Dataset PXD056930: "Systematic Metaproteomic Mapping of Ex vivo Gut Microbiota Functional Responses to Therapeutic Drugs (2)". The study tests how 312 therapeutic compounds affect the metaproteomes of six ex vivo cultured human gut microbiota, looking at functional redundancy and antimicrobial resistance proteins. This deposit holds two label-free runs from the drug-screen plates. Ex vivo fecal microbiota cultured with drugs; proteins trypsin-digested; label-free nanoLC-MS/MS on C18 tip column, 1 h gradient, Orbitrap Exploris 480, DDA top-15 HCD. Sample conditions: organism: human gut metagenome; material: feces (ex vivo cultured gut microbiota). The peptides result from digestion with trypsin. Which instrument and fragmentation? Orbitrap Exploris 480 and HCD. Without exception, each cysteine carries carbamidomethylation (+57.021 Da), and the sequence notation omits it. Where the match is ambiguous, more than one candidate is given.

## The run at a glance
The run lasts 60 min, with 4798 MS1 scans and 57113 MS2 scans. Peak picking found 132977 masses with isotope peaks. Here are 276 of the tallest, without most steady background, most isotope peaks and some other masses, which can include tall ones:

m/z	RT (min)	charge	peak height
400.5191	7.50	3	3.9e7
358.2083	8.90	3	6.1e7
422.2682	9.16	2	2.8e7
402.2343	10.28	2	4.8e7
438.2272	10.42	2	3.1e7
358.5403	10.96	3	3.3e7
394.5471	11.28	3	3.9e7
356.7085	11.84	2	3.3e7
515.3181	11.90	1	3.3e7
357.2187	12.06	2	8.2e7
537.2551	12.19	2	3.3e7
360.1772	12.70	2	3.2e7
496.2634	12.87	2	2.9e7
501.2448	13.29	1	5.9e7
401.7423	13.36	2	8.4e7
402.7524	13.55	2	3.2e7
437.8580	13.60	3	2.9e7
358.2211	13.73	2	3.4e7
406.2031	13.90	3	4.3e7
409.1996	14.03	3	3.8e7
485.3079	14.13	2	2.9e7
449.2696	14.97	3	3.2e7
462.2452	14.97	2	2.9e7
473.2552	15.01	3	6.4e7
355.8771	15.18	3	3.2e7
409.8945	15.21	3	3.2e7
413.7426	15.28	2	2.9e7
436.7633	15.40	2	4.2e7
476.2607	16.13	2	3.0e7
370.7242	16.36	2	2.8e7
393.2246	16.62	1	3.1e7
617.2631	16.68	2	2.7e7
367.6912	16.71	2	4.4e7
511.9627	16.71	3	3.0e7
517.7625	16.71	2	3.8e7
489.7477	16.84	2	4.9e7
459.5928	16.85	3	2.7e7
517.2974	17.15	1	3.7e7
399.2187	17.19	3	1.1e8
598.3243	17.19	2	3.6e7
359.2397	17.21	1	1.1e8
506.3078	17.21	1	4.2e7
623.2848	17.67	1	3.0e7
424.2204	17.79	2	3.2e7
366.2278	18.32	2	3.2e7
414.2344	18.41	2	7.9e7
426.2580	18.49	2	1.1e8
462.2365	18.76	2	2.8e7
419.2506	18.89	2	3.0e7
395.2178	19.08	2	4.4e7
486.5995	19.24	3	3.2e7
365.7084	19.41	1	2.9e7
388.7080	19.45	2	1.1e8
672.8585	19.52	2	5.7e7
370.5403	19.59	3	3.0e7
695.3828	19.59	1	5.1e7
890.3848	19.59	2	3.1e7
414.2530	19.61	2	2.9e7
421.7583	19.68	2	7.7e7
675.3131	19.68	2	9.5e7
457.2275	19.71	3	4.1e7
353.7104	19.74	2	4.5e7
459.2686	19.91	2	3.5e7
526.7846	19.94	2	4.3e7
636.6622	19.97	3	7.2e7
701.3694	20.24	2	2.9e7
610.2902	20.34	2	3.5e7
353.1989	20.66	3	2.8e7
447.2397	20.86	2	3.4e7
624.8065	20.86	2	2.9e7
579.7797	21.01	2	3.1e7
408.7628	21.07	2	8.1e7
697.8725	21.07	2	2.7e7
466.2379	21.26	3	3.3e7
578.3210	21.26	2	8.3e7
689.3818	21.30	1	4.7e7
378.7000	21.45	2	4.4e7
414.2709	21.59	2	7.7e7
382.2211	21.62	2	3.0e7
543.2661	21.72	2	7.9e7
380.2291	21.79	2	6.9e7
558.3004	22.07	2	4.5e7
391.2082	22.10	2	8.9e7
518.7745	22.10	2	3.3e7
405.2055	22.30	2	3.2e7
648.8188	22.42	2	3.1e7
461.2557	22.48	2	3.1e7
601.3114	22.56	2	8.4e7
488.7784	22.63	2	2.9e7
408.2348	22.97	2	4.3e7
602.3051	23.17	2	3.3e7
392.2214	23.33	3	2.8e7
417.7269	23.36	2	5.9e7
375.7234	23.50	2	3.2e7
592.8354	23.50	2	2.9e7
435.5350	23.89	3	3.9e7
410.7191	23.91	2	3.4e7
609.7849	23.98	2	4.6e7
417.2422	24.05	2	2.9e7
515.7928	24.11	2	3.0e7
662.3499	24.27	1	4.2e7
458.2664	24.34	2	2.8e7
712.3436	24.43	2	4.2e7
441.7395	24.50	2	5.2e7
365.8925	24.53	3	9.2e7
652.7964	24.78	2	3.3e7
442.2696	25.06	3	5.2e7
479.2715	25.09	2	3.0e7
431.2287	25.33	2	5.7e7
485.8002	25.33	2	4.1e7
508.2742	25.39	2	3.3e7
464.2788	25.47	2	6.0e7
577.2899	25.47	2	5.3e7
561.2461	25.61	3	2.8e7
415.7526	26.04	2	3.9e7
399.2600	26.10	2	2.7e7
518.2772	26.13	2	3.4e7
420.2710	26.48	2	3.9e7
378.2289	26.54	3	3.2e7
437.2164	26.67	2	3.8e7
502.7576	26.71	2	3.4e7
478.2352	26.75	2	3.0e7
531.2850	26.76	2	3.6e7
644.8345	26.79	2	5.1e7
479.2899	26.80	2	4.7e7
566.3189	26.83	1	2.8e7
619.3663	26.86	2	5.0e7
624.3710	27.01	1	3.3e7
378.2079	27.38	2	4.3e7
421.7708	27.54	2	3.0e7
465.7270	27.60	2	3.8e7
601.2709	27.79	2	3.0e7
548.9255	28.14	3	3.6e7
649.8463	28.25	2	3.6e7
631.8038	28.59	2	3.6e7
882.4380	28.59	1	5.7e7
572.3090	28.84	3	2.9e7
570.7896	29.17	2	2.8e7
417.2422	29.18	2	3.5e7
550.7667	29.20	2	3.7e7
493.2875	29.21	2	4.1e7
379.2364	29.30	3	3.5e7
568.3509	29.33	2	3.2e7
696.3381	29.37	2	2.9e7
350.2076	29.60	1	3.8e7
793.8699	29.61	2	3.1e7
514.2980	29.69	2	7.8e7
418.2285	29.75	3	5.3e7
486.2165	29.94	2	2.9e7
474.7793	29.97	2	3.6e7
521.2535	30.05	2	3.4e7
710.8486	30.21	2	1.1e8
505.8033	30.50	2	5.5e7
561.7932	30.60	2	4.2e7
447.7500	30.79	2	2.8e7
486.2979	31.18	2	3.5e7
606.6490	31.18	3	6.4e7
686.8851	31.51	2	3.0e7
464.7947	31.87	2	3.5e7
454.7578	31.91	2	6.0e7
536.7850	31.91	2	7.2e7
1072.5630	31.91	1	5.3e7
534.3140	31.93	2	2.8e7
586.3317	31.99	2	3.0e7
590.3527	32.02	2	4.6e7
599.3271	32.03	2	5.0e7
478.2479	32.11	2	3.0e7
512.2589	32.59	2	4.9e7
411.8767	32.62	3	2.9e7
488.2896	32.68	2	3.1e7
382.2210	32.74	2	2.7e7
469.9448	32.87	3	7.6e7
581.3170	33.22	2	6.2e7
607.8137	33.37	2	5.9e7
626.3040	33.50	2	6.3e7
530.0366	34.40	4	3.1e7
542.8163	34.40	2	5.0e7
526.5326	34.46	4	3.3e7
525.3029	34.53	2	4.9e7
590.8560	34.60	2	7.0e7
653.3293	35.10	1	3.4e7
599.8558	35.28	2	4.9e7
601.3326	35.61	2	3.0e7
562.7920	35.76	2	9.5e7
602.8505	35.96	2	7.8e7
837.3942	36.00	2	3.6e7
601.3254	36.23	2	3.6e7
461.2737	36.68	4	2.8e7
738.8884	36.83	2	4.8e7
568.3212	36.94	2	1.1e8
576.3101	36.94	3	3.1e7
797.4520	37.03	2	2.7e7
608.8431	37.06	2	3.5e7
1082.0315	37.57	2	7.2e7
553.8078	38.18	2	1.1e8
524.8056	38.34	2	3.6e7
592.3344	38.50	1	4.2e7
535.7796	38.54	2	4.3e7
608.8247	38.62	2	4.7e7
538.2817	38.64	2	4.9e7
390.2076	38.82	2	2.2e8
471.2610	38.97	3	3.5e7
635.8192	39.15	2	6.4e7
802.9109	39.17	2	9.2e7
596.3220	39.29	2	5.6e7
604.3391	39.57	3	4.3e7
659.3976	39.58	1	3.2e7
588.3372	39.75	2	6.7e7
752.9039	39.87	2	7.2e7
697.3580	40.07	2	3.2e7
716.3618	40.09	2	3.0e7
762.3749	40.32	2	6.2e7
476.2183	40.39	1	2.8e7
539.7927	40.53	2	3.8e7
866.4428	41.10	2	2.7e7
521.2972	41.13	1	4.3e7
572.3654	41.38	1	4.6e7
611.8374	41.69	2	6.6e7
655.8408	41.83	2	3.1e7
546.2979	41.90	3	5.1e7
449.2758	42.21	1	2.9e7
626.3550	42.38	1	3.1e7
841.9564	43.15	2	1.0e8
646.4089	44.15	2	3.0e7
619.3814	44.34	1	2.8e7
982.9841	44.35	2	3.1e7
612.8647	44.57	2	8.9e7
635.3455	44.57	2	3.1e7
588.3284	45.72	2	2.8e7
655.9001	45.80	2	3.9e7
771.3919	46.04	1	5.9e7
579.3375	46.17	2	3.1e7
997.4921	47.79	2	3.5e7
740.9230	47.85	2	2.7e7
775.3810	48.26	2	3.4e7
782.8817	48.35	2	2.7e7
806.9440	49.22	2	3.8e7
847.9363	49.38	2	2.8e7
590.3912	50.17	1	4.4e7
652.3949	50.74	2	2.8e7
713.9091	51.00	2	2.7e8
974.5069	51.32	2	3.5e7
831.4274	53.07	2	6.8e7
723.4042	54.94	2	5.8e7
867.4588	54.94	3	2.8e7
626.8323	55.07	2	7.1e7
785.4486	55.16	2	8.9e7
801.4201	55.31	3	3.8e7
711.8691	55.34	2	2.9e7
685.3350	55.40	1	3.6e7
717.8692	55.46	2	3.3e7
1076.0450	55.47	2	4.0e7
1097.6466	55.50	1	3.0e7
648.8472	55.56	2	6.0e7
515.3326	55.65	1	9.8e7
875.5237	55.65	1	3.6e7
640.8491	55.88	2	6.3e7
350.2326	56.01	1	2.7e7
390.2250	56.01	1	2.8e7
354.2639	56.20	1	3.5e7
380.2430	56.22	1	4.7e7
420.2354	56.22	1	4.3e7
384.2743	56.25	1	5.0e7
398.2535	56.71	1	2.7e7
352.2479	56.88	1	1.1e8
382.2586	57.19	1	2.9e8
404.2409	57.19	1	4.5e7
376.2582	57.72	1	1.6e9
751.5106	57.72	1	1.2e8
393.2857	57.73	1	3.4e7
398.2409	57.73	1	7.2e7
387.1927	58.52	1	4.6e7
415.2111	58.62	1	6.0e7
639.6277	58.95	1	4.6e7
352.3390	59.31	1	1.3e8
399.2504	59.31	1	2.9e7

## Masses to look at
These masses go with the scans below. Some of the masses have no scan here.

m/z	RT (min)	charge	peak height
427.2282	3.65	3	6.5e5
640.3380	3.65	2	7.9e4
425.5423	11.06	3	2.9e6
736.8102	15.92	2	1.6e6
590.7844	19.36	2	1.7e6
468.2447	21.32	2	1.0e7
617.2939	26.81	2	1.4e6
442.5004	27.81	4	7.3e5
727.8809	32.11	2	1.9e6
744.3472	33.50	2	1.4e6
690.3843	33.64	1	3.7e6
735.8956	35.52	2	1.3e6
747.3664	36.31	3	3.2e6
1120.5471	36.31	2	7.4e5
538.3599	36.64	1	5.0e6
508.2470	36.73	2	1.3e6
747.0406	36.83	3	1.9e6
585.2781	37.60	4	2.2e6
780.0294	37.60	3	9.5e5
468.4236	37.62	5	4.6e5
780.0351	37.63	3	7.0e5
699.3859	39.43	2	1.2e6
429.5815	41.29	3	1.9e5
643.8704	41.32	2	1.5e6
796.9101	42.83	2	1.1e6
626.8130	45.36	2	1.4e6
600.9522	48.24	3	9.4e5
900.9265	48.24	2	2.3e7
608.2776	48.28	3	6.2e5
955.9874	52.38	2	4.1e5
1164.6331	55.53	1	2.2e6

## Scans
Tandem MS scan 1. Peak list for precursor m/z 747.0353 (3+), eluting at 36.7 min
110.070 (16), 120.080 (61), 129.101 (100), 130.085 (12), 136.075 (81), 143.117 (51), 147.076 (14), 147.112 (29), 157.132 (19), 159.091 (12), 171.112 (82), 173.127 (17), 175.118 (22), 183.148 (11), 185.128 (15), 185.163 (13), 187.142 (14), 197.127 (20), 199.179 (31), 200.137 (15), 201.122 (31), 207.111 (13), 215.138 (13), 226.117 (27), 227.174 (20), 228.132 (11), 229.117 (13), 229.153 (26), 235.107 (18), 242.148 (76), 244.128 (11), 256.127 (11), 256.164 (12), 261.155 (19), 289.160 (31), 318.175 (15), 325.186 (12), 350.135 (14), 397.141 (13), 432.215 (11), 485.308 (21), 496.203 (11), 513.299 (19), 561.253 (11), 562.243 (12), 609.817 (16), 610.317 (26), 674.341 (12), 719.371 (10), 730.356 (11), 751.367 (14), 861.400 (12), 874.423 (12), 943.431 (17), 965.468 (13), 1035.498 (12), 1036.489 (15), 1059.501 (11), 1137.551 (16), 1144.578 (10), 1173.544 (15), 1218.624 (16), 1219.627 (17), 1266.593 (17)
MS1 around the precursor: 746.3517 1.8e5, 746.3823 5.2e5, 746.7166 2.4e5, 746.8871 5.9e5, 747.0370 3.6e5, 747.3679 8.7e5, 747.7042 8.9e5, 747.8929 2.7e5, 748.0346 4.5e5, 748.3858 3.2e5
Annotated peaks: [(147.112, "y1 +K"), (261.155, "y2 +N"), (318.175, "y3 +G"), (432.215, "y4 +N"), (561.253, "y5 +E"), (674.341, "y6 +I"), (1173.544, "y11"), (861.400, "y16^2"), (171.112, "b2 +VA"), (242.148, "b3 +A"), (129.101, "y1-H2O"), (130.085, "y1-NH3"), (244.128, "y2-NH3"), (143.117, "a2"), (256.164, "internal AAL"), (350.135, "internal YAD"), (120.080, "imm F"), (136.075, "imm Y")]
Sequence: VAALYADFSKDANAQIENGNK
How sure: 99%

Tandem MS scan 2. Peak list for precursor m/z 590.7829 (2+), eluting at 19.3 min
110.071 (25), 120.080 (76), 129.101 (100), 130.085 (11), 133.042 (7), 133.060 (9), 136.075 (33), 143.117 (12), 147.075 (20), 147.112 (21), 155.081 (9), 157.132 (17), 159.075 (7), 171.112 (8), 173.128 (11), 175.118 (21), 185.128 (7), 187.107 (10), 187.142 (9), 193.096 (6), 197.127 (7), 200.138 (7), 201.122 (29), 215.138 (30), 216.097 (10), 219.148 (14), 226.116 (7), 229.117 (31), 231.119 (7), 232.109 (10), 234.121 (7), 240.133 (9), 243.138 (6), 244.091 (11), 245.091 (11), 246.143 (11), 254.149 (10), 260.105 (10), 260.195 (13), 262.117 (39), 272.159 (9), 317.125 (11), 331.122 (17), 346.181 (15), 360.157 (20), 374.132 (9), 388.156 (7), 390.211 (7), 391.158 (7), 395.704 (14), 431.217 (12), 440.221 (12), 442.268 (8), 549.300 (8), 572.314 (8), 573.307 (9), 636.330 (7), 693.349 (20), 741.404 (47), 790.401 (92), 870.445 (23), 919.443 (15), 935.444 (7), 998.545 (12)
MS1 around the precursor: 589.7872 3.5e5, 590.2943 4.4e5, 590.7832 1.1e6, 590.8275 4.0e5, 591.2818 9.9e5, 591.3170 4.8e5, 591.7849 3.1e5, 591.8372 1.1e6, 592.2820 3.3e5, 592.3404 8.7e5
Annotated peaks: [(175.118, "y1 +R"), (549.300, "y5"), (636.330, "y6 +S"), (693.349, "y7 +G"), (790.401, "y8 +P"), (395.704, "y8^2"), (919.443, "y9 +E"), (262.117, "b2 +FN"), (391.158, "b3 +E"), (245.091, "b2-NH3"), (374.132, "b3-NH3"), (234.121, "a2"), (120.080, "imm F")]
Sequence: FNEPGSSLSSR
How sure: 99%

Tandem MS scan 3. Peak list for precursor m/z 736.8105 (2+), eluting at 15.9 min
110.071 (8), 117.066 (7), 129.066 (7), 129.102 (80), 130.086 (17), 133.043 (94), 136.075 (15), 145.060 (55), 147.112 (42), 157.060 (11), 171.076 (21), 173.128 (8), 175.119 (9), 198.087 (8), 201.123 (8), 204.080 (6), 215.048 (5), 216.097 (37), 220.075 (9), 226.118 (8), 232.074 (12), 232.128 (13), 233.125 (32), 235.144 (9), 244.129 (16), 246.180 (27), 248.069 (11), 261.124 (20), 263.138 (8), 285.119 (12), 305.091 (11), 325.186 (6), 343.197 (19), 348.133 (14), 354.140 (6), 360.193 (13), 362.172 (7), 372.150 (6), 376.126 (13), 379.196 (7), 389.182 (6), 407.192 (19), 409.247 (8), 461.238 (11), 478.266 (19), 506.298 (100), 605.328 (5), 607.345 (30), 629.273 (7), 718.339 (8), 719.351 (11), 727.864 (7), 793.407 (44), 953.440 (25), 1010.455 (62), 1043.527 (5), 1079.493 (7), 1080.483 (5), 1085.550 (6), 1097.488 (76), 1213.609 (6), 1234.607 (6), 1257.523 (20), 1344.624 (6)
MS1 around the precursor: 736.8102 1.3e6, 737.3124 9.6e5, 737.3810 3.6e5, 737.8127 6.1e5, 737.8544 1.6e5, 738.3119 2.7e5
Annotated peaks: [(147.112, "y1 +K"), (246.180, "y2 +V"), (409.247, "y3 +Y"), (506.298, "y4 +P"), (607.345, "y5 +T"), (793.407, "y7 +GE"), (953.440, "y8 +C"), (1010.455, "y9 +G"), (1097.488, "y10 +S"), (1257.523, "y11 +C"), (629.273, "y11^2"), (145.060, "b2 +SG"), (216.097, "b3 +A"), (376.126, "b4 +C"), (129.102, "y1-H2O"), (130.086, "y1-NH3"), (719.351, "y6-NH3"), (1079.493, "y10-H2O"), (198.087, "b3-H2O"), (117.066, "a2"), (348.133, "a4"), (129.066, "internal GA"), (204.080, "internal AC-CO"), (220.075, "internal CS-CO"), (232.074, "internal AC"), (235.144, "internal YV-CO"), (248.069, "internal CS"), (261.124, "internal PY"), (263.138, "internal YV"), (305.091, "internal CSG"), (360.193, "internal PYV"), (362.172, "internal TPY"), (461.238, "internal TPYV"), (133.043, "imm C(cam)"), (136.075, "imm Y")]
Sequence: SGACSGCGETPYVK
How sure: 99%

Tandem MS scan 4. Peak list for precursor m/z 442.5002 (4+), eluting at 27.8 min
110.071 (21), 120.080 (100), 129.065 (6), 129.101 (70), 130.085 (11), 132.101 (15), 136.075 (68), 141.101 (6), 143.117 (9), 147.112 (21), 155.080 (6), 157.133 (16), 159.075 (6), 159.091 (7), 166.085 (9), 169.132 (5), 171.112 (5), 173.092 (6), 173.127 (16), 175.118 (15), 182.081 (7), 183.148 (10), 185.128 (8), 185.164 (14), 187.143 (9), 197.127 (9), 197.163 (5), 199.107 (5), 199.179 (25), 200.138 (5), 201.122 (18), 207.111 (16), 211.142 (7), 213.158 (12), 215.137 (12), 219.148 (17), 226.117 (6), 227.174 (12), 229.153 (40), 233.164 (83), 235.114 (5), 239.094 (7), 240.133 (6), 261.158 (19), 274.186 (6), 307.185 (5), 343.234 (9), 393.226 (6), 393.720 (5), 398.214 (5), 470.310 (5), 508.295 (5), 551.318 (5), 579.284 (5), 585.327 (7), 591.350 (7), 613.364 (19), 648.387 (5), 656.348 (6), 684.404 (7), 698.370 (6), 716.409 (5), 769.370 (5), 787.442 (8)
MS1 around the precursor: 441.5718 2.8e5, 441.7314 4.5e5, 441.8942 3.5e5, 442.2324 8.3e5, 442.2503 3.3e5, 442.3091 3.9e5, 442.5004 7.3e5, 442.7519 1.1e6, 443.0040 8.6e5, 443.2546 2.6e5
Annotated peaks: none
Sequence: not identified

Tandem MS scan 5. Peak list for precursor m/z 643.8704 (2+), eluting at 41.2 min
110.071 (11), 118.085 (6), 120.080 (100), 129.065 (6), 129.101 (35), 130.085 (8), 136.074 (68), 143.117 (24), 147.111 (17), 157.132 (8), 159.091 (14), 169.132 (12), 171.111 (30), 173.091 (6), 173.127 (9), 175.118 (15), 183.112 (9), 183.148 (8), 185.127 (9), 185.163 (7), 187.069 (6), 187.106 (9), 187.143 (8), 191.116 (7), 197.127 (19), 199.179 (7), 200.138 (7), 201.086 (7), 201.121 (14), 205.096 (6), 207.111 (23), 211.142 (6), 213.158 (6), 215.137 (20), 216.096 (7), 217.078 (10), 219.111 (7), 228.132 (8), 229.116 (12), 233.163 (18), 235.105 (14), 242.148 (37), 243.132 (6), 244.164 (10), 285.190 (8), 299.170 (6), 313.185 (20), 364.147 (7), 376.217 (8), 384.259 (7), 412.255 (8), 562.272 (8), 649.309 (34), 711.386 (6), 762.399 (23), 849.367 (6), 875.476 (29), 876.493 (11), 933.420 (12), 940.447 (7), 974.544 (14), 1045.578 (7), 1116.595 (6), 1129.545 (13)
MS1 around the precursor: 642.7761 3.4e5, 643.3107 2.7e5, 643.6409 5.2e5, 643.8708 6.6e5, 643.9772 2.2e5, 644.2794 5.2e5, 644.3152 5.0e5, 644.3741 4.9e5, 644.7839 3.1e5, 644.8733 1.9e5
Annotated peaks: [(147.111, "y1 +K"), (376.217, "y3 +TQ"), (649.309, "y6 +GSE"), (762.399, "y7 +L"), (875.476, "y8 +L"), (1045.578, "y10 +GL"), (171.111, "b2 +GL"), (242.148, "b3 +A"), (299.170, "b4 +G"), (412.255, "b5 +L"), (129.101, "y1-H2O"), (130.085, "y1-NH3"), (143.117, "a2"), (384.259, "a5")]
Sequence: GLAGLLLGSETQK
How sure: 99%

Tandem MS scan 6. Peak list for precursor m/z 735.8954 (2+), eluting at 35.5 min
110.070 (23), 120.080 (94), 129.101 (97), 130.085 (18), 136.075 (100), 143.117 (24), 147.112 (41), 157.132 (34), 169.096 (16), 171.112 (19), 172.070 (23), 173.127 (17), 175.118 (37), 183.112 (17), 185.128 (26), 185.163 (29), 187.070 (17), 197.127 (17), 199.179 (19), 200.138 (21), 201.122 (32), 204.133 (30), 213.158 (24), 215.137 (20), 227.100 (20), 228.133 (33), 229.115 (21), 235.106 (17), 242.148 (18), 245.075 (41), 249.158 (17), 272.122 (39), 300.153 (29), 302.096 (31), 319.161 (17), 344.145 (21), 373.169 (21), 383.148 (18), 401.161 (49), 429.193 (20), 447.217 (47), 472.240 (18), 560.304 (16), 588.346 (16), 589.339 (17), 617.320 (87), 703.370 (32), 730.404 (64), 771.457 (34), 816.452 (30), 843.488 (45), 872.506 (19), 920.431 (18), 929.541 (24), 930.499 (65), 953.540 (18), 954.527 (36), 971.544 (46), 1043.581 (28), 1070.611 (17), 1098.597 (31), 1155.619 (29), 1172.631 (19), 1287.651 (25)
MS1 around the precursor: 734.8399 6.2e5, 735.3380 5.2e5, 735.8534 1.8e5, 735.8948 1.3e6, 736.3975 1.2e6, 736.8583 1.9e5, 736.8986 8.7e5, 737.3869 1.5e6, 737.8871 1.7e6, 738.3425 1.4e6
Annotated peaks: [(147.112, "y1 +K"), (204.133, "y2 +G"), (319.161, "y3 +D"), (447.217, "y5 +GA"), (560.304, "y6 +L"), (617.320, "y7 +G"), (730.404, "y8 +I"), (843.488, "y9 +I"), (971.544, "y10 +Q"), (1070.611, "y11 +V"), (272.122, "b3 +VGD"), (401.161, "b4 +E"), (130.085, "y1-NH3"), (373.169, "y4-NH3"), (953.540, "y10-H2O"), (954.527, "y10-NH3"), (129.101, "a2"), (228.133, "internal GLG"), (242.148, "internal LGA"), (302.096, "internal GDE"), (344.145, "internal DEV")]
Sequence: VGDEVQIIGLGADGK
How sure: 99%

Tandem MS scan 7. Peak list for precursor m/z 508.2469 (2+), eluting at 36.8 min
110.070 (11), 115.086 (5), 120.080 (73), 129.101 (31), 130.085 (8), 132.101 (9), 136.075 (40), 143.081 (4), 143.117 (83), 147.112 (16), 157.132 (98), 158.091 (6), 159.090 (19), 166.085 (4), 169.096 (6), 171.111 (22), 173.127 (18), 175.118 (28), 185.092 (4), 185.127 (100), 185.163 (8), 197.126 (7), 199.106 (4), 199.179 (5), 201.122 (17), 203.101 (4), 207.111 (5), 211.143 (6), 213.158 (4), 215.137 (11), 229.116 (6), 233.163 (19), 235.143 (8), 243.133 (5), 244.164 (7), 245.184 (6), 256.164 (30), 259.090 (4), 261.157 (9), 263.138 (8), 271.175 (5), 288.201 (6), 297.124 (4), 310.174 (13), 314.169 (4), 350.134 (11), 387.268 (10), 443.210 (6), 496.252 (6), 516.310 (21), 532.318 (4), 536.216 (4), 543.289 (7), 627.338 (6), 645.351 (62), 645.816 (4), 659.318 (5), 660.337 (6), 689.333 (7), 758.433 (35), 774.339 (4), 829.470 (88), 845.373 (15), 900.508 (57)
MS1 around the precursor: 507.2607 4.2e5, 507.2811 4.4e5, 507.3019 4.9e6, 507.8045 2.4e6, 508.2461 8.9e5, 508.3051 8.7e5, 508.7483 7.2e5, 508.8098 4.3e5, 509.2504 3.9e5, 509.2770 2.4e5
Annotated peaks: [(147.112, "y1 +K"), (310.174, "y2 +Y"), (496.252, "y3 +W"), (659.318, "y4 +Y"), (774.339, "y5 +D"), (845.373, "y6 +A"), (171.111, "b2 +GI"), (129.101, "y1-H2O"), (130.085, "y1-NH3"), (143.117, "a2"), (350.134, "internal ADY"), (136.075, "imm Y"), (159.090, "imm W")]
Sequence: GIADYWYK
How sure: 95%

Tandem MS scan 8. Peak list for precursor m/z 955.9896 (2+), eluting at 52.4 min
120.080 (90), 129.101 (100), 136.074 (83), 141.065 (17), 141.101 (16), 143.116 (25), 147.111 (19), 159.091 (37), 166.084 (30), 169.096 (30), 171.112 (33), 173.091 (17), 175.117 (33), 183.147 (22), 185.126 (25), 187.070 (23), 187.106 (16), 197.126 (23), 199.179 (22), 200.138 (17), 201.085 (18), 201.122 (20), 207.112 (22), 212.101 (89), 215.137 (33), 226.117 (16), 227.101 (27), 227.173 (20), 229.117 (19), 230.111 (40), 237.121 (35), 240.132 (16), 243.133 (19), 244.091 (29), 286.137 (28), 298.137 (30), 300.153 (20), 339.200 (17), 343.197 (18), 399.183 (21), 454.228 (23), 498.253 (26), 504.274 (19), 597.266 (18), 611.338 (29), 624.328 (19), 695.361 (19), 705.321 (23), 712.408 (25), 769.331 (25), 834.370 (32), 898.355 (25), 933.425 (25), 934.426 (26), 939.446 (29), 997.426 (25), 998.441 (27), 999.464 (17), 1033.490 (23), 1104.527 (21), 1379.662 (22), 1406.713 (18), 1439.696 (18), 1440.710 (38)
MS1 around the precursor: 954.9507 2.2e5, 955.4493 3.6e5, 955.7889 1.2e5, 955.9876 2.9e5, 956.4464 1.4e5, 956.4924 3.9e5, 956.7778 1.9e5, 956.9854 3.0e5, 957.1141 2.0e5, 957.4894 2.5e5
Annotated peaks: [(166.084, "y1 +F"), (237.121, "y2 +A"), (1439.696, "y14"), (230.111, "b3 +GTA"), (343.197, "b4 +L"), (141.065, "b2-H2O"), (212.101, "b3-H2O"), (454.228, "b5-H2O"), (624.328, "b7-H2O"), (695.361, "b8-H2O"), (939.446, "b10-NH3"), (300.153, "internal LEG"), (120.080, "imm F")]
Sequence: GTALEGLAENFKGDTAVAF
How sure: 65%

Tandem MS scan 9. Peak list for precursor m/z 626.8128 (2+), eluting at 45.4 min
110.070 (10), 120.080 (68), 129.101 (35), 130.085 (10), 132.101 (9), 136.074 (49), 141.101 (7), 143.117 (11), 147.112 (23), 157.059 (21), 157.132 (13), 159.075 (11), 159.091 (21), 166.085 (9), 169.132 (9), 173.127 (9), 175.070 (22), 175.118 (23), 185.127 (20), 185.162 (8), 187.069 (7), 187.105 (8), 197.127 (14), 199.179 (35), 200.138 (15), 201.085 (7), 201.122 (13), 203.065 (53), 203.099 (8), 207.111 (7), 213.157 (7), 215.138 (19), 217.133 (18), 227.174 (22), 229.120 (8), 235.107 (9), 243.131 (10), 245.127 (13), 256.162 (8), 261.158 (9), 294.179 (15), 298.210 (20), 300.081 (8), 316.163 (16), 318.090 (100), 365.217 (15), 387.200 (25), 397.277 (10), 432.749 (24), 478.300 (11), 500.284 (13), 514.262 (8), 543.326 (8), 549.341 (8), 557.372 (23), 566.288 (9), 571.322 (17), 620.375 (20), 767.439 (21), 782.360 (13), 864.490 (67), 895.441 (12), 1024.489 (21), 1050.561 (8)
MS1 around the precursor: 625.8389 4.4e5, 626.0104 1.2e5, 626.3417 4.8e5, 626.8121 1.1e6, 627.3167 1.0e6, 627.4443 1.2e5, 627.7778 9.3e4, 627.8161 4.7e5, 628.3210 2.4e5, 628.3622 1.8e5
Annotated peaks: [(147.112, "y1 +K"), (294.179, "y2 +F"), (365.217, "y3 +A"), (478.300, "y4 +L"), (620.375, "y6 +AA"), (767.439, "y7 +F"), (864.490, "y8 +P"), (432.749, "y8^2"), (1050.561, "y10 +DA"), (203.065, "b2 +SD"), (318.090, "b3 +D"), (129.101, "y1-H2O"), (130.085, "y1-NH3"), (300.081, "b3-H2O"), (175.070, "a2"), (157.132, "internal AL-CO"), (159.075, "internal DA-CO"), (185.127, "internal AL"), (187.069, "internal DA"), (217.133, "internal PF-CO"), (245.127, "internal PF"), (256.162, "internal AAL"), (316.163, "internal APF"), (387.200, "internal APFA"), (500.284, "internal PFAAL"), (571.322, "internal PFAALA"), (120.080, "imm F")]
Sequence: SDDAPFAALAFK
How sure: 99%

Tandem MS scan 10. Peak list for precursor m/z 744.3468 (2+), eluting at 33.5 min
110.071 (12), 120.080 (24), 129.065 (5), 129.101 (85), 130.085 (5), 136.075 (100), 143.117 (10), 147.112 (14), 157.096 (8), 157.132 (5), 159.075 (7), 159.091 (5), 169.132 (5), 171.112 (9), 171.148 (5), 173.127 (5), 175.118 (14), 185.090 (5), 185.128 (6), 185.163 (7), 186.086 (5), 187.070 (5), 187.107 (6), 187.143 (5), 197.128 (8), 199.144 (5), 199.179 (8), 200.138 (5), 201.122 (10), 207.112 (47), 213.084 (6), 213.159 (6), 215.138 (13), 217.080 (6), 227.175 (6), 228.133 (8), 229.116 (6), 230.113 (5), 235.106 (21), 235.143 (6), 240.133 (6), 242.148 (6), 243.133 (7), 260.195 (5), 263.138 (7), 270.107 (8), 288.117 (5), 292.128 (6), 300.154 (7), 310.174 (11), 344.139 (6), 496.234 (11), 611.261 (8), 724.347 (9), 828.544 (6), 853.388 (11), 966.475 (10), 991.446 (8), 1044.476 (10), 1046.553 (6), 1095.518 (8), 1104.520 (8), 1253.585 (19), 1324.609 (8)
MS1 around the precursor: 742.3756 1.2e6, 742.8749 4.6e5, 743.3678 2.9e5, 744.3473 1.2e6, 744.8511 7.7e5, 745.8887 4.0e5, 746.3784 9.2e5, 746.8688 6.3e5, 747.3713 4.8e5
Annotated peaks: [(310.174, "y2 +KY"), (496.234, "y4 +GE"), (611.261, "y5 +D"), (724.347, "y6 +L"), (853.388, "y7 +E"), (966.475, "y8 +I"), (1095.518, "y9 +E"), (1253.585, "y11 +GT"), (1324.609, "y12 +A"), (235.106, "b2 +YA"), (292.128, "b3 +G"), (207.112, "a2"), (230.113, "internal AGT"), (270.107, "internal GTE-H2O"), (288.117, "internal GTE"), (136.075, "imm Y")]
Sequence: YAGTEIELDGEKY
How sure: 99%

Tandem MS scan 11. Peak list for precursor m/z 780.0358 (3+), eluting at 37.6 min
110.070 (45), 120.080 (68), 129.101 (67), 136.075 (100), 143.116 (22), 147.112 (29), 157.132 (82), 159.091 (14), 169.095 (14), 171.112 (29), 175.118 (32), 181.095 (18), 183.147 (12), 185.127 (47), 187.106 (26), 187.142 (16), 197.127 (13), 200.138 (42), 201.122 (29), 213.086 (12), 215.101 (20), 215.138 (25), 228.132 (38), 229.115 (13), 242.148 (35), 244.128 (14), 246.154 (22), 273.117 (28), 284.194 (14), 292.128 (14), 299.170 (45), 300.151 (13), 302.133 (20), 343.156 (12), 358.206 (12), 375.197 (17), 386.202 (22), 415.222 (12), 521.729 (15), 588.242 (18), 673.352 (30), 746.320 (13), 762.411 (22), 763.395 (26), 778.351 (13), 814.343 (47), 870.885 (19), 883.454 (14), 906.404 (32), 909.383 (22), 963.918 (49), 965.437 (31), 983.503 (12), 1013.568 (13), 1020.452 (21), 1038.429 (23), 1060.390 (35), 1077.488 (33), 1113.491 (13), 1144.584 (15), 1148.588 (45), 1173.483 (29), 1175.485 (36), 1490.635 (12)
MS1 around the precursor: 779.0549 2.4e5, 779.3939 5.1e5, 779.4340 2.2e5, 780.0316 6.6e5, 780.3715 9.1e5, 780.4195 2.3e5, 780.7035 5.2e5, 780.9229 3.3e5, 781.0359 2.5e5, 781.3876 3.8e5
Annotated peaks: [(175.118, "y1 +R"), (246.154, "y2 +A"), (375.197, "y3 +E"), (778.351, "y6 +CKD"), (909.383, "y7 +M"), (1038.429, "y8 +E"), (1175.485, "y9 +H"), (588.242, "y9^2"), (1490.635, "y12 +DTV"), (814.343, "y13^2 +H"), (870.885, "y14^2 +I"), (906.404, "y15^2 +A"), (963.918, "y16^2 +D"), (1020.452, "y17^2 +L"), (1077.488, "y18^2 +N"), (185.127, "b2 +AL"), (299.170, "b3 +N"), (157.132, "a2"), (300.151, "internal LDA"), (343.156, "internal NLD"), (110.070, "imm H")]
Sequence: ALNLDAIHDTVHEMCKDEAR
How sure: 99%

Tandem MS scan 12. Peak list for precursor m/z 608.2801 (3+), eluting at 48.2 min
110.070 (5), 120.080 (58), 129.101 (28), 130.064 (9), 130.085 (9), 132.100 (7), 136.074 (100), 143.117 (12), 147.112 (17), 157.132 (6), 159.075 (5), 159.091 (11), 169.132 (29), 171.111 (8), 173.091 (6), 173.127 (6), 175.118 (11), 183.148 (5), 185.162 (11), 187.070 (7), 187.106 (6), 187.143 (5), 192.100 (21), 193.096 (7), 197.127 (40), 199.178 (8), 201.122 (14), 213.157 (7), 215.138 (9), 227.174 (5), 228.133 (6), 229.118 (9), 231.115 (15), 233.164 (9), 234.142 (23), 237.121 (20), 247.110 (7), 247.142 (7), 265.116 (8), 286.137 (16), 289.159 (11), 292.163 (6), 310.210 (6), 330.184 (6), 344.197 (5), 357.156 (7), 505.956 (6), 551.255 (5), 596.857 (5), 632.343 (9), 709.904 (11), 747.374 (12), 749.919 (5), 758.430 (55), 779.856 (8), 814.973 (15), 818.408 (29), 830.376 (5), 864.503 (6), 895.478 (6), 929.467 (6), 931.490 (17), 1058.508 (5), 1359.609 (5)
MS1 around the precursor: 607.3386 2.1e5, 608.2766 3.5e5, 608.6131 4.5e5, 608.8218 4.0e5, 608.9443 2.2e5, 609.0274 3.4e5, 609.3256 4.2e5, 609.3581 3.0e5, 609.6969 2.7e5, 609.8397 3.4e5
Annotated peaks: [(147.112, "y1 +K"), (234.142, "y2 +S"), (1058.508, "y9"), (1359.609, "y11 +DW"), (779.856, "y13^2 +AQ"), (830.376, "y14^2 +T"), (265.116, "b2 +YT"), (129.101, "y1-H2O"), (130.085, "y1-NH3"), (215.138, "y4-NH3^2"), (237.121, "a2"), (120.080, "imm F"), (136.074, "imm Y"), (159.091, "imm W")]
Sequence: YTAQDWEGFQELVSK + a sodium ion in place of a proton (+21.982 Da) (site open)
How sure: 40%

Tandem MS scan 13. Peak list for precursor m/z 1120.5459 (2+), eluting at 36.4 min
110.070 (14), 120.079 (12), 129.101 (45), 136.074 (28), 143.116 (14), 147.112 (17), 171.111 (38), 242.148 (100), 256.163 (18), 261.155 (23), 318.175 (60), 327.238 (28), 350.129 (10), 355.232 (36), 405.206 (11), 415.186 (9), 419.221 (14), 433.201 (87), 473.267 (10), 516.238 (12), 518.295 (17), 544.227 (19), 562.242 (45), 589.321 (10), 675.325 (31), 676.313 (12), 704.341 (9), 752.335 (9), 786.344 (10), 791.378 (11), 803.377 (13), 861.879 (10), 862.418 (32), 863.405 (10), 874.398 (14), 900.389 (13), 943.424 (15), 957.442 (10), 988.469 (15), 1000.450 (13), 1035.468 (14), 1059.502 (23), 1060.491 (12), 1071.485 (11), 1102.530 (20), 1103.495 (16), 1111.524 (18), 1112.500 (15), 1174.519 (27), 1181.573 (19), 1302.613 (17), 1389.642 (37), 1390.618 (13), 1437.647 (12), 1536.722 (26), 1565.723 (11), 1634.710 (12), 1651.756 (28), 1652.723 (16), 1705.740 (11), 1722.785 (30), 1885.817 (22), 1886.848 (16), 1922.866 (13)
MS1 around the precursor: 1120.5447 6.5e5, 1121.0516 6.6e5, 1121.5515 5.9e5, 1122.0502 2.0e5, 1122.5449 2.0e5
Against scan 1, the neutral mass is about 0.99 Da heavier. Recurring here: that scan's b2, b3, y1, y2 and y3. Moved by the same mass, divided by the ion's charge: that scan's y4 to 433.201, y5 to 562.242, y6 to 675.325, y11 to 1174.519, y16^2 to 861.879.
Annotated peaks: [(147.112, "y1 +K"), (261.155, "y2 +N"), (318.175, "y3 +G"), (433.201, "y4 +N(+0.98)"), (562.242, "y5 +E"), (675.325, "y6 +I"), (803.377, "y7 +Q"), (988.469, "y9 +NA"), (1059.502, "y10 +A"), (1174.519, "y11 +D"), (1302.613, "y12 +K"), (1389.642, "y13 +S"), (1536.722, "y14 +F"), (1651.756, "y15 +D"), (1722.785, "y16 +A"), (861.879, "y16^2"), (1885.817, "y17 +Y"), (943.424, "y17^2"), (1035.468, "y19^2 +AL"), (171.111, "b2 +VA"), (242.148, "b3 +A"), (355.232, "b4 +L"), (518.295, "b5 +Y"), (589.321, "b6 +A"), (704.341, "b7 +D"), (1181.573, "b11"), (1565.723, "b15"), (1922.866, "b18 +IEN(+0.98)"), (129.101, "y1-H2O"), (544.227, "y5-H2O"), (786.344, "y7-NH3"), (1634.710, "y15-NH3"), (1705.740, "y16-NH3"), (143.116, "a2"), (327.238, "a4"), (1111.524, "p-H2O^2"), (256.163, "internal AAL"), (350.129, "internal YAD"), (120.079, "imm F"), (136.074, "imm Y")]
Sequence: VAALYADFSKDANAQIEN(+0.98)GNK
How sure: 99%

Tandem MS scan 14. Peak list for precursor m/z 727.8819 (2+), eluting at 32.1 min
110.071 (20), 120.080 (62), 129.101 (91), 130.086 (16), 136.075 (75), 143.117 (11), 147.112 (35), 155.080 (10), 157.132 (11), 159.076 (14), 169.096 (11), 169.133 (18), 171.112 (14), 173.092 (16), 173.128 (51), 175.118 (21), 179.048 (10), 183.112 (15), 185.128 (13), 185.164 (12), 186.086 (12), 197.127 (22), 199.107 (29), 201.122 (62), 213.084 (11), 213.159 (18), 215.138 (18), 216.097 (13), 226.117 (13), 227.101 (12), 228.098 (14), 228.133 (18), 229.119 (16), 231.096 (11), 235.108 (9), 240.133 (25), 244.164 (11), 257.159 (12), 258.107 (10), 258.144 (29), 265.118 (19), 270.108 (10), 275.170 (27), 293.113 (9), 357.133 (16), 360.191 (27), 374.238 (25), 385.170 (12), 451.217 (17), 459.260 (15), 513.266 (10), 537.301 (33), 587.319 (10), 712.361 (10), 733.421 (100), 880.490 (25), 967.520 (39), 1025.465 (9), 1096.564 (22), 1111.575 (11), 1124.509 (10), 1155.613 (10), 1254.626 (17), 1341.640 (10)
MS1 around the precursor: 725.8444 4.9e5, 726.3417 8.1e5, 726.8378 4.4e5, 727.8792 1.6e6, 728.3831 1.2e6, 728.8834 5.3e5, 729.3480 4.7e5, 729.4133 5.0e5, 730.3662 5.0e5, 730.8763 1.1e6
Annotated peaks: [(147.112, "y1 +K"), (275.170, "y2 +Q"), (374.238, "y3 +V"), (537.301, "y4 +Y"), (733.421, "y6 +PV"), (880.490, "y7 +F"), (967.520, "y8 +S"), (1096.564, "y9 +E"), (1254.626, "y11 +GT"), (201.122, "b2 +LS"), (258.144, "b3 +G"), (129.101, "y1-H2O"), (130.086, "y1-NH3"), (257.159, "y2-H2O"), (183.112, "b2-H2O"), (240.133, "b3-H2O"), (173.128, "a2"), (159.076, "internal GT"), (169.133, "internal PV-CO"), (197.127, "internal PV"), (213.084, "internal TE-H2O"), (228.133, "internal VQ"), (231.096, "internal TE"), (235.108, "internal SF"), (360.191, "internal PVY"), (459.260, "internal PVYV"), (587.319, "internal PVYVQ"), (120.080, "imm F"), (136.075, "imm Y")]
Sequence: LSGTESFPVYVQK
How sure: 99%

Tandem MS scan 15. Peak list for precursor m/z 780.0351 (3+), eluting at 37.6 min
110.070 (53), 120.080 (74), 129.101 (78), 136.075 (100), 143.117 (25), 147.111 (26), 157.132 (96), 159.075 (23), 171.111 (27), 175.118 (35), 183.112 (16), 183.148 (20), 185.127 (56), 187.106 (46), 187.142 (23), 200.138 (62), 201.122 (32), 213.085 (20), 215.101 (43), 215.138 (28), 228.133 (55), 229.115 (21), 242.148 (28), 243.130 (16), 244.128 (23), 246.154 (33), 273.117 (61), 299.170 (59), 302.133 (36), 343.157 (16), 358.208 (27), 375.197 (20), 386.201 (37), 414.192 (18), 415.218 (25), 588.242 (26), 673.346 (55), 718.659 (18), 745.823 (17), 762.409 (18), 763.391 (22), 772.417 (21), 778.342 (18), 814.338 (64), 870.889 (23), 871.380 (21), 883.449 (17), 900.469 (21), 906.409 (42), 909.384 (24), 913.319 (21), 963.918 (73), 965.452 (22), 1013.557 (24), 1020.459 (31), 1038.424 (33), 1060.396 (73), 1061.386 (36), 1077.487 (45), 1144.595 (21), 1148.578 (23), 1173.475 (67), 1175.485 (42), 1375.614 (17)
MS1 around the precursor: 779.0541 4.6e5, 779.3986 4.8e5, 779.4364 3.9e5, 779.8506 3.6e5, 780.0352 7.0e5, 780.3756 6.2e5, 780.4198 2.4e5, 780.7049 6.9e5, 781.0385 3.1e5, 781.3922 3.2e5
Same precursor as scan 11 and at about the same time. Shared peaks include that scan's y9, y9^2, y13^2, y14^2, y15^2, y16^2, y17^2 and y18^2.
Annotated peaks: [(175.118, "y1 +R"), (246.154, "y2 +A"), (375.197, "y3 +E"), (778.342, "y6 +CKD"), (909.384, "y7 +M"), (1038.424, "y8 +E"), (1175.485, "y9 +H"), (588.242, "y9^2"), (1375.614, "y11 +TV"), (745.823, "y12^2 +D"), (814.338, "y13^2 +H"), (870.889, "y14^2 +I"), (906.409, "y15^2 +A"), (963.918, "y16^2 +D"), (1020.459, "y17^2 +L"), (1077.487, "y18^2 +N"), (718.659, "y18^3"), (185.127, "b2 +AL"), (299.170, "b3 +N"), (157.132, "a2"), (343.157, "internal NLD"), (414.192, "internal NLDA"), (110.070, "imm H")]
Sequence: ALNLDAIHDTVHEMCKDEAR
How sure: 99%

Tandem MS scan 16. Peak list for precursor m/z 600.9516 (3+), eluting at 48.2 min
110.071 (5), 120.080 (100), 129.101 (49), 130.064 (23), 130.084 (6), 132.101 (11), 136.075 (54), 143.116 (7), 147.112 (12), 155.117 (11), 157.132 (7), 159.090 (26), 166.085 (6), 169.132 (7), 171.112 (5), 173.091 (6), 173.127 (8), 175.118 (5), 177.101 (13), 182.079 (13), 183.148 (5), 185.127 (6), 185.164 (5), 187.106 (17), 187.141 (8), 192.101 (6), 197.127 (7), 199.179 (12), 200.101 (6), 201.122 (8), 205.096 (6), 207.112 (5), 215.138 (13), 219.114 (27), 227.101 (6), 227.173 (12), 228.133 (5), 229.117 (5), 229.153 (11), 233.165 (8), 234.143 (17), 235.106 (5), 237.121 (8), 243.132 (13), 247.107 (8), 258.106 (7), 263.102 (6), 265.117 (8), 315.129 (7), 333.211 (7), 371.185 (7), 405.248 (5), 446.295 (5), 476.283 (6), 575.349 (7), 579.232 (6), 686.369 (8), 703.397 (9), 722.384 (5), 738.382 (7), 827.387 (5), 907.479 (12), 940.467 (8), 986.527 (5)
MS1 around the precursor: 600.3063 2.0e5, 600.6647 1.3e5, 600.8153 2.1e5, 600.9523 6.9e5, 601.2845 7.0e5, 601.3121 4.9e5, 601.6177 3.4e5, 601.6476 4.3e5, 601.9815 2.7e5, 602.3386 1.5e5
Annotated peaks: [(147.112, "y1 +K"), (234.143, "y2 +S"), (333.211, "y3 +V"), (446.295, "y4 +L"), (703.397, "y6 +QE"), (907.479, "y8 +GF"), (265.117, "b2 +YT"), (579.232, "b5 +AQD"), (129.101, "y1-H2O"), (130.084, "y1-NH3"), (215.138, "y4-NH3^2"), (686.369, "y6-NH3"), (247.107, "b2-H2O"), (237.121, "a2"), (173.091, "internal TA"), (177.101, "internal GF-CO"), (187.106, "internal VS"), (200.101, "internal AQ"), (205.096, "internal GF"), (243.132, "internal EL"), (258.106, "internal QE"), (315.129, "internal AQD"), (120.080, "imm F"), (136.075, "imm Y"), (159.090, "imm W")]
Sequence: YTAQDWEGFQELVSK
How sure: 99%

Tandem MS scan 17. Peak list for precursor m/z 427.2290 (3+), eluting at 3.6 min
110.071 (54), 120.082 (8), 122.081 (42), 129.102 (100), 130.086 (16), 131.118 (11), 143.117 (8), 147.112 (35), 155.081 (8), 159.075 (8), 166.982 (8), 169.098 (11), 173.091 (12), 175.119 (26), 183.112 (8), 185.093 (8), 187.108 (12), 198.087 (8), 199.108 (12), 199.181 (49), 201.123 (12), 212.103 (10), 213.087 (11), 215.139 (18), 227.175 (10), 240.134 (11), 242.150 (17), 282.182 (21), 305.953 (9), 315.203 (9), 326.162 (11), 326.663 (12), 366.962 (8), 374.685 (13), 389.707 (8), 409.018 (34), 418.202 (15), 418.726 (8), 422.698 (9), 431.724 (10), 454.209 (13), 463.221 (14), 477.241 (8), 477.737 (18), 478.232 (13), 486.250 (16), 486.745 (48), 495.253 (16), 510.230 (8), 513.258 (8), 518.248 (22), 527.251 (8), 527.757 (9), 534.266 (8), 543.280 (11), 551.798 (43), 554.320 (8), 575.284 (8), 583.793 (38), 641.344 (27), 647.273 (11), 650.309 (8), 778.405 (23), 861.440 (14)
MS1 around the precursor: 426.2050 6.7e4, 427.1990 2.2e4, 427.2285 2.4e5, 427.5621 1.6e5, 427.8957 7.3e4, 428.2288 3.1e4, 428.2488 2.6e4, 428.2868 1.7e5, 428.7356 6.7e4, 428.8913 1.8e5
Annotated peaks: [(147.112, "y1 +K"), (554.320, "y4 +NHR"), (641.344, "y5 +S"), (778.405, "y6 +H"), (389.707, "y6^2"), (463.221, "y7^2 +M(+15.99)"), (527.251, "y8^2 +Q"), (583.793, "y9^2 +L"), (227.175, "b2 +IL"), (129.102, "y1-H2O"), (130.086, "y1-NH3"), (861.440, "y7-CH4SO"), (495.253, "y8-CH4SO^2"), (518.248, "y8-H2O^2"), (551.798, "y9-CH4SO^2"), (575.284, "y9-NH3^2"), (199.181, "a2"), (110.071, "imm H"), (527.757, "y8^2 M+1")]
Sequence: ILQM(+15.99)HSNHRK
How sure: 99%

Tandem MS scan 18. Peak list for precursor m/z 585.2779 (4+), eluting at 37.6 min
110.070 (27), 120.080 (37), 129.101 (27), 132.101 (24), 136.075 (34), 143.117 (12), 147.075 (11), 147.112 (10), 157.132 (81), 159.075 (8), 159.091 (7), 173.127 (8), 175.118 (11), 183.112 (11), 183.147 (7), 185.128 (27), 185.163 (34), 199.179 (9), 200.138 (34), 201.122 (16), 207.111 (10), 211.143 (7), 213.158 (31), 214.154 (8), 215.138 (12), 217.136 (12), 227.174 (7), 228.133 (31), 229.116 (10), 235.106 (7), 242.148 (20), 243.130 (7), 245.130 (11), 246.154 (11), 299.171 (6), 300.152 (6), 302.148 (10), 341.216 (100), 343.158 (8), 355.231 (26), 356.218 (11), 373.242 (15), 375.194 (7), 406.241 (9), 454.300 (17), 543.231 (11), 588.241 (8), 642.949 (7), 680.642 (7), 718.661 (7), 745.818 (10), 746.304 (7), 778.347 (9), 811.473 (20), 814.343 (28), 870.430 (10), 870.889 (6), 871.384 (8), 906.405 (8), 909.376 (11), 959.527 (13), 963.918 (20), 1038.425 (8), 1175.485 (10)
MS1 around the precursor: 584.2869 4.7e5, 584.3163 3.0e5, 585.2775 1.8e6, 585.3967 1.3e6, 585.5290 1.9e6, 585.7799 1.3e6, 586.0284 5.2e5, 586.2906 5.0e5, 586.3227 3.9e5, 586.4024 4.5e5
The same neutral mass as scan 15, in a different charge state and at about the same time. Shared peaks include scan 15's y9, y9^2, y12^2, y13^2, y14^2, y15^2, y16^2 and y18^3.
Annotated peaks: [(175.118, "y1 +R"), (246.154, "y2 +A"), (375.194, "y3 +E"), (778.347, "y6 +CKD"), (909.376, "y7 +M"), (1038.425, "y8 +E"), (1175.485, "y9 +H"), (588.241, "y9^2"), (745.818, "y12^2 +DTV"), (814.343, "y13^2 +H"), (543.231, "y13^3"), (870.889, "y14^2 +I"), (906.405, "y15^2 +A"), (963.918, "y16^2 +D"), (642.949, "y16^3"), (680.642, "y17^3 +L"), (718.661, "y18^3 +N"), (185.128, "b2 +AL"), (299.171, "b3 +N"), (157.132, "a2"), (300.152, "internal LDA"), (341.216, "internal LNL"), (343.158, "internal NLD"), (110.070, "imm H"), (871.384, "y14^2 M+1")]
Sequence: ALNLDAIHDTVHEMCKDEAR
How sure: 99%

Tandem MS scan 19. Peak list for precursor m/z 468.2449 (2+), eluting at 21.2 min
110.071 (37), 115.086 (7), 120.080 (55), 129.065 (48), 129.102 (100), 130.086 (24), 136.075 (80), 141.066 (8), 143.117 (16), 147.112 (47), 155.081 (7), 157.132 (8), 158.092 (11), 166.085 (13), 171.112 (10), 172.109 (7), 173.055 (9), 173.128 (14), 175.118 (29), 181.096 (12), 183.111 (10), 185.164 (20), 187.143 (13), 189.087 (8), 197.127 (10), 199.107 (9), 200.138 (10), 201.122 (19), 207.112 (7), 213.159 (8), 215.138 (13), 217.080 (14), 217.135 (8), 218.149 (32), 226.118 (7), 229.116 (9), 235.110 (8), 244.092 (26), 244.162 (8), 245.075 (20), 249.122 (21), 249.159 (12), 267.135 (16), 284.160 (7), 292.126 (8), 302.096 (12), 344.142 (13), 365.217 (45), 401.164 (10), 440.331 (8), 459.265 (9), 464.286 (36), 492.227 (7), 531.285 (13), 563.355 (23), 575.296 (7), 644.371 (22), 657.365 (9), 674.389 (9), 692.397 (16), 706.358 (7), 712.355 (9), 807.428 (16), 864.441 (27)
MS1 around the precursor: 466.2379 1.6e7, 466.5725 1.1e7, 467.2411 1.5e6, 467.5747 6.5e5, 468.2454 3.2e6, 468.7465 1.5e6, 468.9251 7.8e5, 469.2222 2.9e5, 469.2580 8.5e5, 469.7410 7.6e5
Annotated peaks: [(147.112, "y1 +K"), (218.149, "y2 +A"), (365.217, "y3 +F"), (464.286, "y4 +V"), (563.355, "y5 +V"), (692.397, "y6 +E"), (807.428, "y7 +D"), (864.441, "y8 +G"), (129.065, "b2 +AG"), (244.092, "b3 +D"), (129.102, "y1-H2O"), (130.086, "y1-NH3"), (200.138, "y2-H2O"), (201.122, "y2-NH3"), (674.389, "y6-H2O"), (302.096, "internal GDE"), (344.142, "internal DEV"), (401.164, "internal GDEV"), (120.080, "imm F")]
Sequence: AGDEVVFAK
How sure: 99%

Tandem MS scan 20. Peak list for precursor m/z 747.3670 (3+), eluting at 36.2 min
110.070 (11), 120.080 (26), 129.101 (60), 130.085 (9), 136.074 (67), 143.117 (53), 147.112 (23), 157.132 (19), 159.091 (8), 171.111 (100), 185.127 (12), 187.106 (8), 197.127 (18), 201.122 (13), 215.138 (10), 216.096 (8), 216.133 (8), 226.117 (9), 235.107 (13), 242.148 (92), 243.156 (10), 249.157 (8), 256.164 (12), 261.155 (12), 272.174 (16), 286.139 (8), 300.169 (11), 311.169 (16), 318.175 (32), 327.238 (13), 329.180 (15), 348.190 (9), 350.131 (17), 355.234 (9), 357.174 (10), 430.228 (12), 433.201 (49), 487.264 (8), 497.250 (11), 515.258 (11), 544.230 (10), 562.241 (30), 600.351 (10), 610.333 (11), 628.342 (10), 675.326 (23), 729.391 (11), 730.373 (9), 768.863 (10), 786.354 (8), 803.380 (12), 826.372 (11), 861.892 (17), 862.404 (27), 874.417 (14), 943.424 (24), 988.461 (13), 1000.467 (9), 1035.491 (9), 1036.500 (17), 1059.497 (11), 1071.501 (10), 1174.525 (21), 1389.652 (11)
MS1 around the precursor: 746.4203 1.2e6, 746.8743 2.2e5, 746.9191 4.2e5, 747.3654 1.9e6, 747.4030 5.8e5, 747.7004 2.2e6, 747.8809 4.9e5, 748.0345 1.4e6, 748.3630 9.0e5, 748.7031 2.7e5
The same neutral mass as scan 13, in a different charge state and at about the same time. Recurring here: that scan's y7, y9, y10, y11, y13, y16^2, y17^2 and y19^2.
Annotated peaks: [(147.112, "y1 +K"), (261.155, "y2 +N"), (318.175, "y3 +G"), (433.201, "y4 +N(+0.98)"), (562.241, "y5 +E"), (675.326, "y6 +I"), (803.380, "y7 +Q"), (874.417, "y8 +A"), (988.461, "y9 +N"), (1059.497, "y10 +A"), (1174.525, "y11 +D"), (1389.652, "y13 +SK"), (768.863, "y14^2 +F"), (826.372, "y15^2 +D"), (861.892, "y16^2 +A"), (943.424, "y17^2 +Y"), (1035.491, "y19^2 +AL"), (171.111, "b2 +VA"), (242.148, "b3 +A"), (355.234, "b4 +L"), (129.101, "y1-H2O"), (130.085, "y1-NH3"), (544.230, "y5-H2O"), (786.354, "y7-NH3"), (143.117, "a2"), (327.238, "a4"), (157.132, "internal AL-CO"), (185.127, "internal AL"), (216.133, "internal SK"), (235.107, "internal YA"), (256.164, "internal AAL"), (348.190, "internal ALY"), (350.131, "internal YAD"), (120.080, "imm F"), (136.074, "imm Y")]
Sequence: VAALYADFSKDANAQIEN(+0.98)GNK
How sure: 99%

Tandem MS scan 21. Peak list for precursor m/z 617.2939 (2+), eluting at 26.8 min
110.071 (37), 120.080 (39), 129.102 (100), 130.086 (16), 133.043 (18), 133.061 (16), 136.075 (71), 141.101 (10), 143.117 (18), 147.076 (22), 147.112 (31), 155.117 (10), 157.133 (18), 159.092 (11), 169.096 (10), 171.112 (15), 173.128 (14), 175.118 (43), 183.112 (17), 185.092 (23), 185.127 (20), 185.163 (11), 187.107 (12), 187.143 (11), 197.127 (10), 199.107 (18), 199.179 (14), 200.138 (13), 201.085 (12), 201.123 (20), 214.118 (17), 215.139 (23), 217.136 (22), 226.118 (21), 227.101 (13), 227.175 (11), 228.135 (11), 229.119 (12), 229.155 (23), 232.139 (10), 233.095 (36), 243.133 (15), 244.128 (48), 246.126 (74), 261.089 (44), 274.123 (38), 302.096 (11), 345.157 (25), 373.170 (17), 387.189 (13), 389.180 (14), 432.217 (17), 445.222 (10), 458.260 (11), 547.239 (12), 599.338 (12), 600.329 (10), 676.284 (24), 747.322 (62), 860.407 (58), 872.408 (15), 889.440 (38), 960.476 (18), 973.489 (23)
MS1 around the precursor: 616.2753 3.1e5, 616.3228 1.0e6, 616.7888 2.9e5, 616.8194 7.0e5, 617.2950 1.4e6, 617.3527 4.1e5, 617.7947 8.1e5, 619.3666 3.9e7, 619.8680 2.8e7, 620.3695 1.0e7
Annotated peaks: [(175.118, "y1 +R"), (232.139, "y2 +G"), (432.217, "y4 +AE"), (547.239, "y5 +D"), (274.123, "y5^2"), (676.284, "y6 +E"), (747.322, "y7 +A"), (860.407, "y8 +L"), (973.489, "y9 +I"), (261.089, "b2 +EM"), (233.095, "a2")]
Sequence: EMILAEDAEGR
How sure: 99%

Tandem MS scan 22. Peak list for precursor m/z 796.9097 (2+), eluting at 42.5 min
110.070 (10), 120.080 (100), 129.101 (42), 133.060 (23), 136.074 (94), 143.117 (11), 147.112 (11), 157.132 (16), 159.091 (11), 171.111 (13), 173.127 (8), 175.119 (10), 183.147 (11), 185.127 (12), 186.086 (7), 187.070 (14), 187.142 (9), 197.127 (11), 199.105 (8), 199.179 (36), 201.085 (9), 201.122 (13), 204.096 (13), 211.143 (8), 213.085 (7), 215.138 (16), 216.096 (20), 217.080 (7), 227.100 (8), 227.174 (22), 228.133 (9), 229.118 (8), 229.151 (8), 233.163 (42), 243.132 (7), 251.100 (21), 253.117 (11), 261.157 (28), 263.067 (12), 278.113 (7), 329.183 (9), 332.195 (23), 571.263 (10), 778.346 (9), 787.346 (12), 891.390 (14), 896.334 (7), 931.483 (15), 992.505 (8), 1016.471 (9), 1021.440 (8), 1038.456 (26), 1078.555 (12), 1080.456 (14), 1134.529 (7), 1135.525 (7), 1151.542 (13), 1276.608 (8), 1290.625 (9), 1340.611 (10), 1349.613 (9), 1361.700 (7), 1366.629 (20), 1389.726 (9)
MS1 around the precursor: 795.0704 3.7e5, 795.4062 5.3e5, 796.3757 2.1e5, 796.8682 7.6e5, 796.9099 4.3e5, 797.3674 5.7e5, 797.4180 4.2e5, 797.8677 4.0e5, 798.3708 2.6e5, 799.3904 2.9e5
Annotated peaks: [(133.060, "y1 +N"), (204.096, "y2 +A"), (891.390, "y8"), (1038.456, "y9 +F"), (1151.542, "y10 +L"), (1366.629, "y12 +SQ"), (227.174, "b2 +LI"), (186.086, "y2-H2O"), (187.070, "y2-NH3"), (1021.440, "y9-NH3"), (1349.613, "y12-NH3"), (199.179, "a2"), (120.080, "imm F")]
Sequence: LISQLFGDREMVAN
How sure: 90%

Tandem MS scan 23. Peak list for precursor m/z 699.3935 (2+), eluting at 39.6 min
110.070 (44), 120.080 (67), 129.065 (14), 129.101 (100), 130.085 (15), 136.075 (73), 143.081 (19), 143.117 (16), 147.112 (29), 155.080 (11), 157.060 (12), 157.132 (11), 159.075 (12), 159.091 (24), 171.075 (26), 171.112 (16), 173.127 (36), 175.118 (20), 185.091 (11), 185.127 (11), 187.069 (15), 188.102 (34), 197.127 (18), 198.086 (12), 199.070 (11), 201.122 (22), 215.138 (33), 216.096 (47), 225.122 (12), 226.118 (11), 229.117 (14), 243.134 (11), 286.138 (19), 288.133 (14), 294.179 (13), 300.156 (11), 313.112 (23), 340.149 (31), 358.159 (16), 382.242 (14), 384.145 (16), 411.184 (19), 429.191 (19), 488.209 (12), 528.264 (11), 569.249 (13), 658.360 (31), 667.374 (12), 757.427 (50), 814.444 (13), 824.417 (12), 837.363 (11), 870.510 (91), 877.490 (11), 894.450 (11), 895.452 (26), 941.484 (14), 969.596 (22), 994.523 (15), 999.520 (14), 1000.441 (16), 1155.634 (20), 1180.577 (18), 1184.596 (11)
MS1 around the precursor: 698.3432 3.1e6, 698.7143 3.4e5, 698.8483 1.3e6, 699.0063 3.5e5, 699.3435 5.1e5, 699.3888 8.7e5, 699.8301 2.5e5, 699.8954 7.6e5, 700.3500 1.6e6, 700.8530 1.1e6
Annotated peaks: [(175.118, "y1 +R"), (658.360, "y6"), (757.427, "y7 +V"), (870.510, "y8 +I"), (1155.634, "y11 +DAV"), (243.134, "b2 +EL"), (358.159, "b3 +D"), (528.264, "b5 +AV"), (225.122, "b2-H2O"), (340.149, "b3-H2O"), (411.184, "b4-H2O"), (215.138, "a2"), (286.138, "internal DAV"), (300.156, "internal LDA")]
Sequence: ELDAVIVANNIAR
How sure: 99%

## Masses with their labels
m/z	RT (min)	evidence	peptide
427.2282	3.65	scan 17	ILQM(+15.99)HSNHRK
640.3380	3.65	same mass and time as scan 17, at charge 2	ILQM(+15.99)HSNHRK
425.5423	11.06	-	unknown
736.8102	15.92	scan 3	SGACSGCGETPYVK
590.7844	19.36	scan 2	FNEPGSSLSSR
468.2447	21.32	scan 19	AGDEVVFAK
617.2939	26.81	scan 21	EMILAEDAEGR
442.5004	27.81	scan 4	unknown
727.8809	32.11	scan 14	LSGTESFPVYVQK
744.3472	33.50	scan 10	YAGTEIELDGEKY
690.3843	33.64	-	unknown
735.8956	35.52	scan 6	VGDEVQIIGLGADGK
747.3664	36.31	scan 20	VAALYADFSKDANAQIEN(+0.98)GNK
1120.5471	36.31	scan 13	VAALYADFSKDANAQIEN(+0.98)GNK
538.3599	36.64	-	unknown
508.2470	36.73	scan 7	GIADYWYK
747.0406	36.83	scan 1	VAALYADFSKDANAQIENGNK
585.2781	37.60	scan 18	ALNLDAIHDTVHEMCKDEAR
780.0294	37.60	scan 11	ALNLDAIHDTVHEMCKDEAR
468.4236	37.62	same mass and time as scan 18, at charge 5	ALNLDAIHDTVHEMCKDEAR
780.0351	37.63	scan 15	ALNLDAIHDTVHEMCKDEAR
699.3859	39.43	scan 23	ELDAVIVANNIAR
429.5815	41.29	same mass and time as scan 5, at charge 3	GLAGLLLGSETQK
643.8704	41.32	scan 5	GLAGLLLGSETQK
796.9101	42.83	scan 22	LISQLFGDREMVAN
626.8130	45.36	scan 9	SDDAPFAALAFK
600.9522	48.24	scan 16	YTAQDWEGFQELVSK
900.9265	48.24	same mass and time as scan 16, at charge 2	YTAQDWEGFQELVSK
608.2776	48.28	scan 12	YTAQDWEGFQELVSK plus a sodium ion in place of a proton (+21.982 Da), site not determined (only a guess)
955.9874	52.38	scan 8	GTALEGLAENFKGDTAVAF (uncertain)
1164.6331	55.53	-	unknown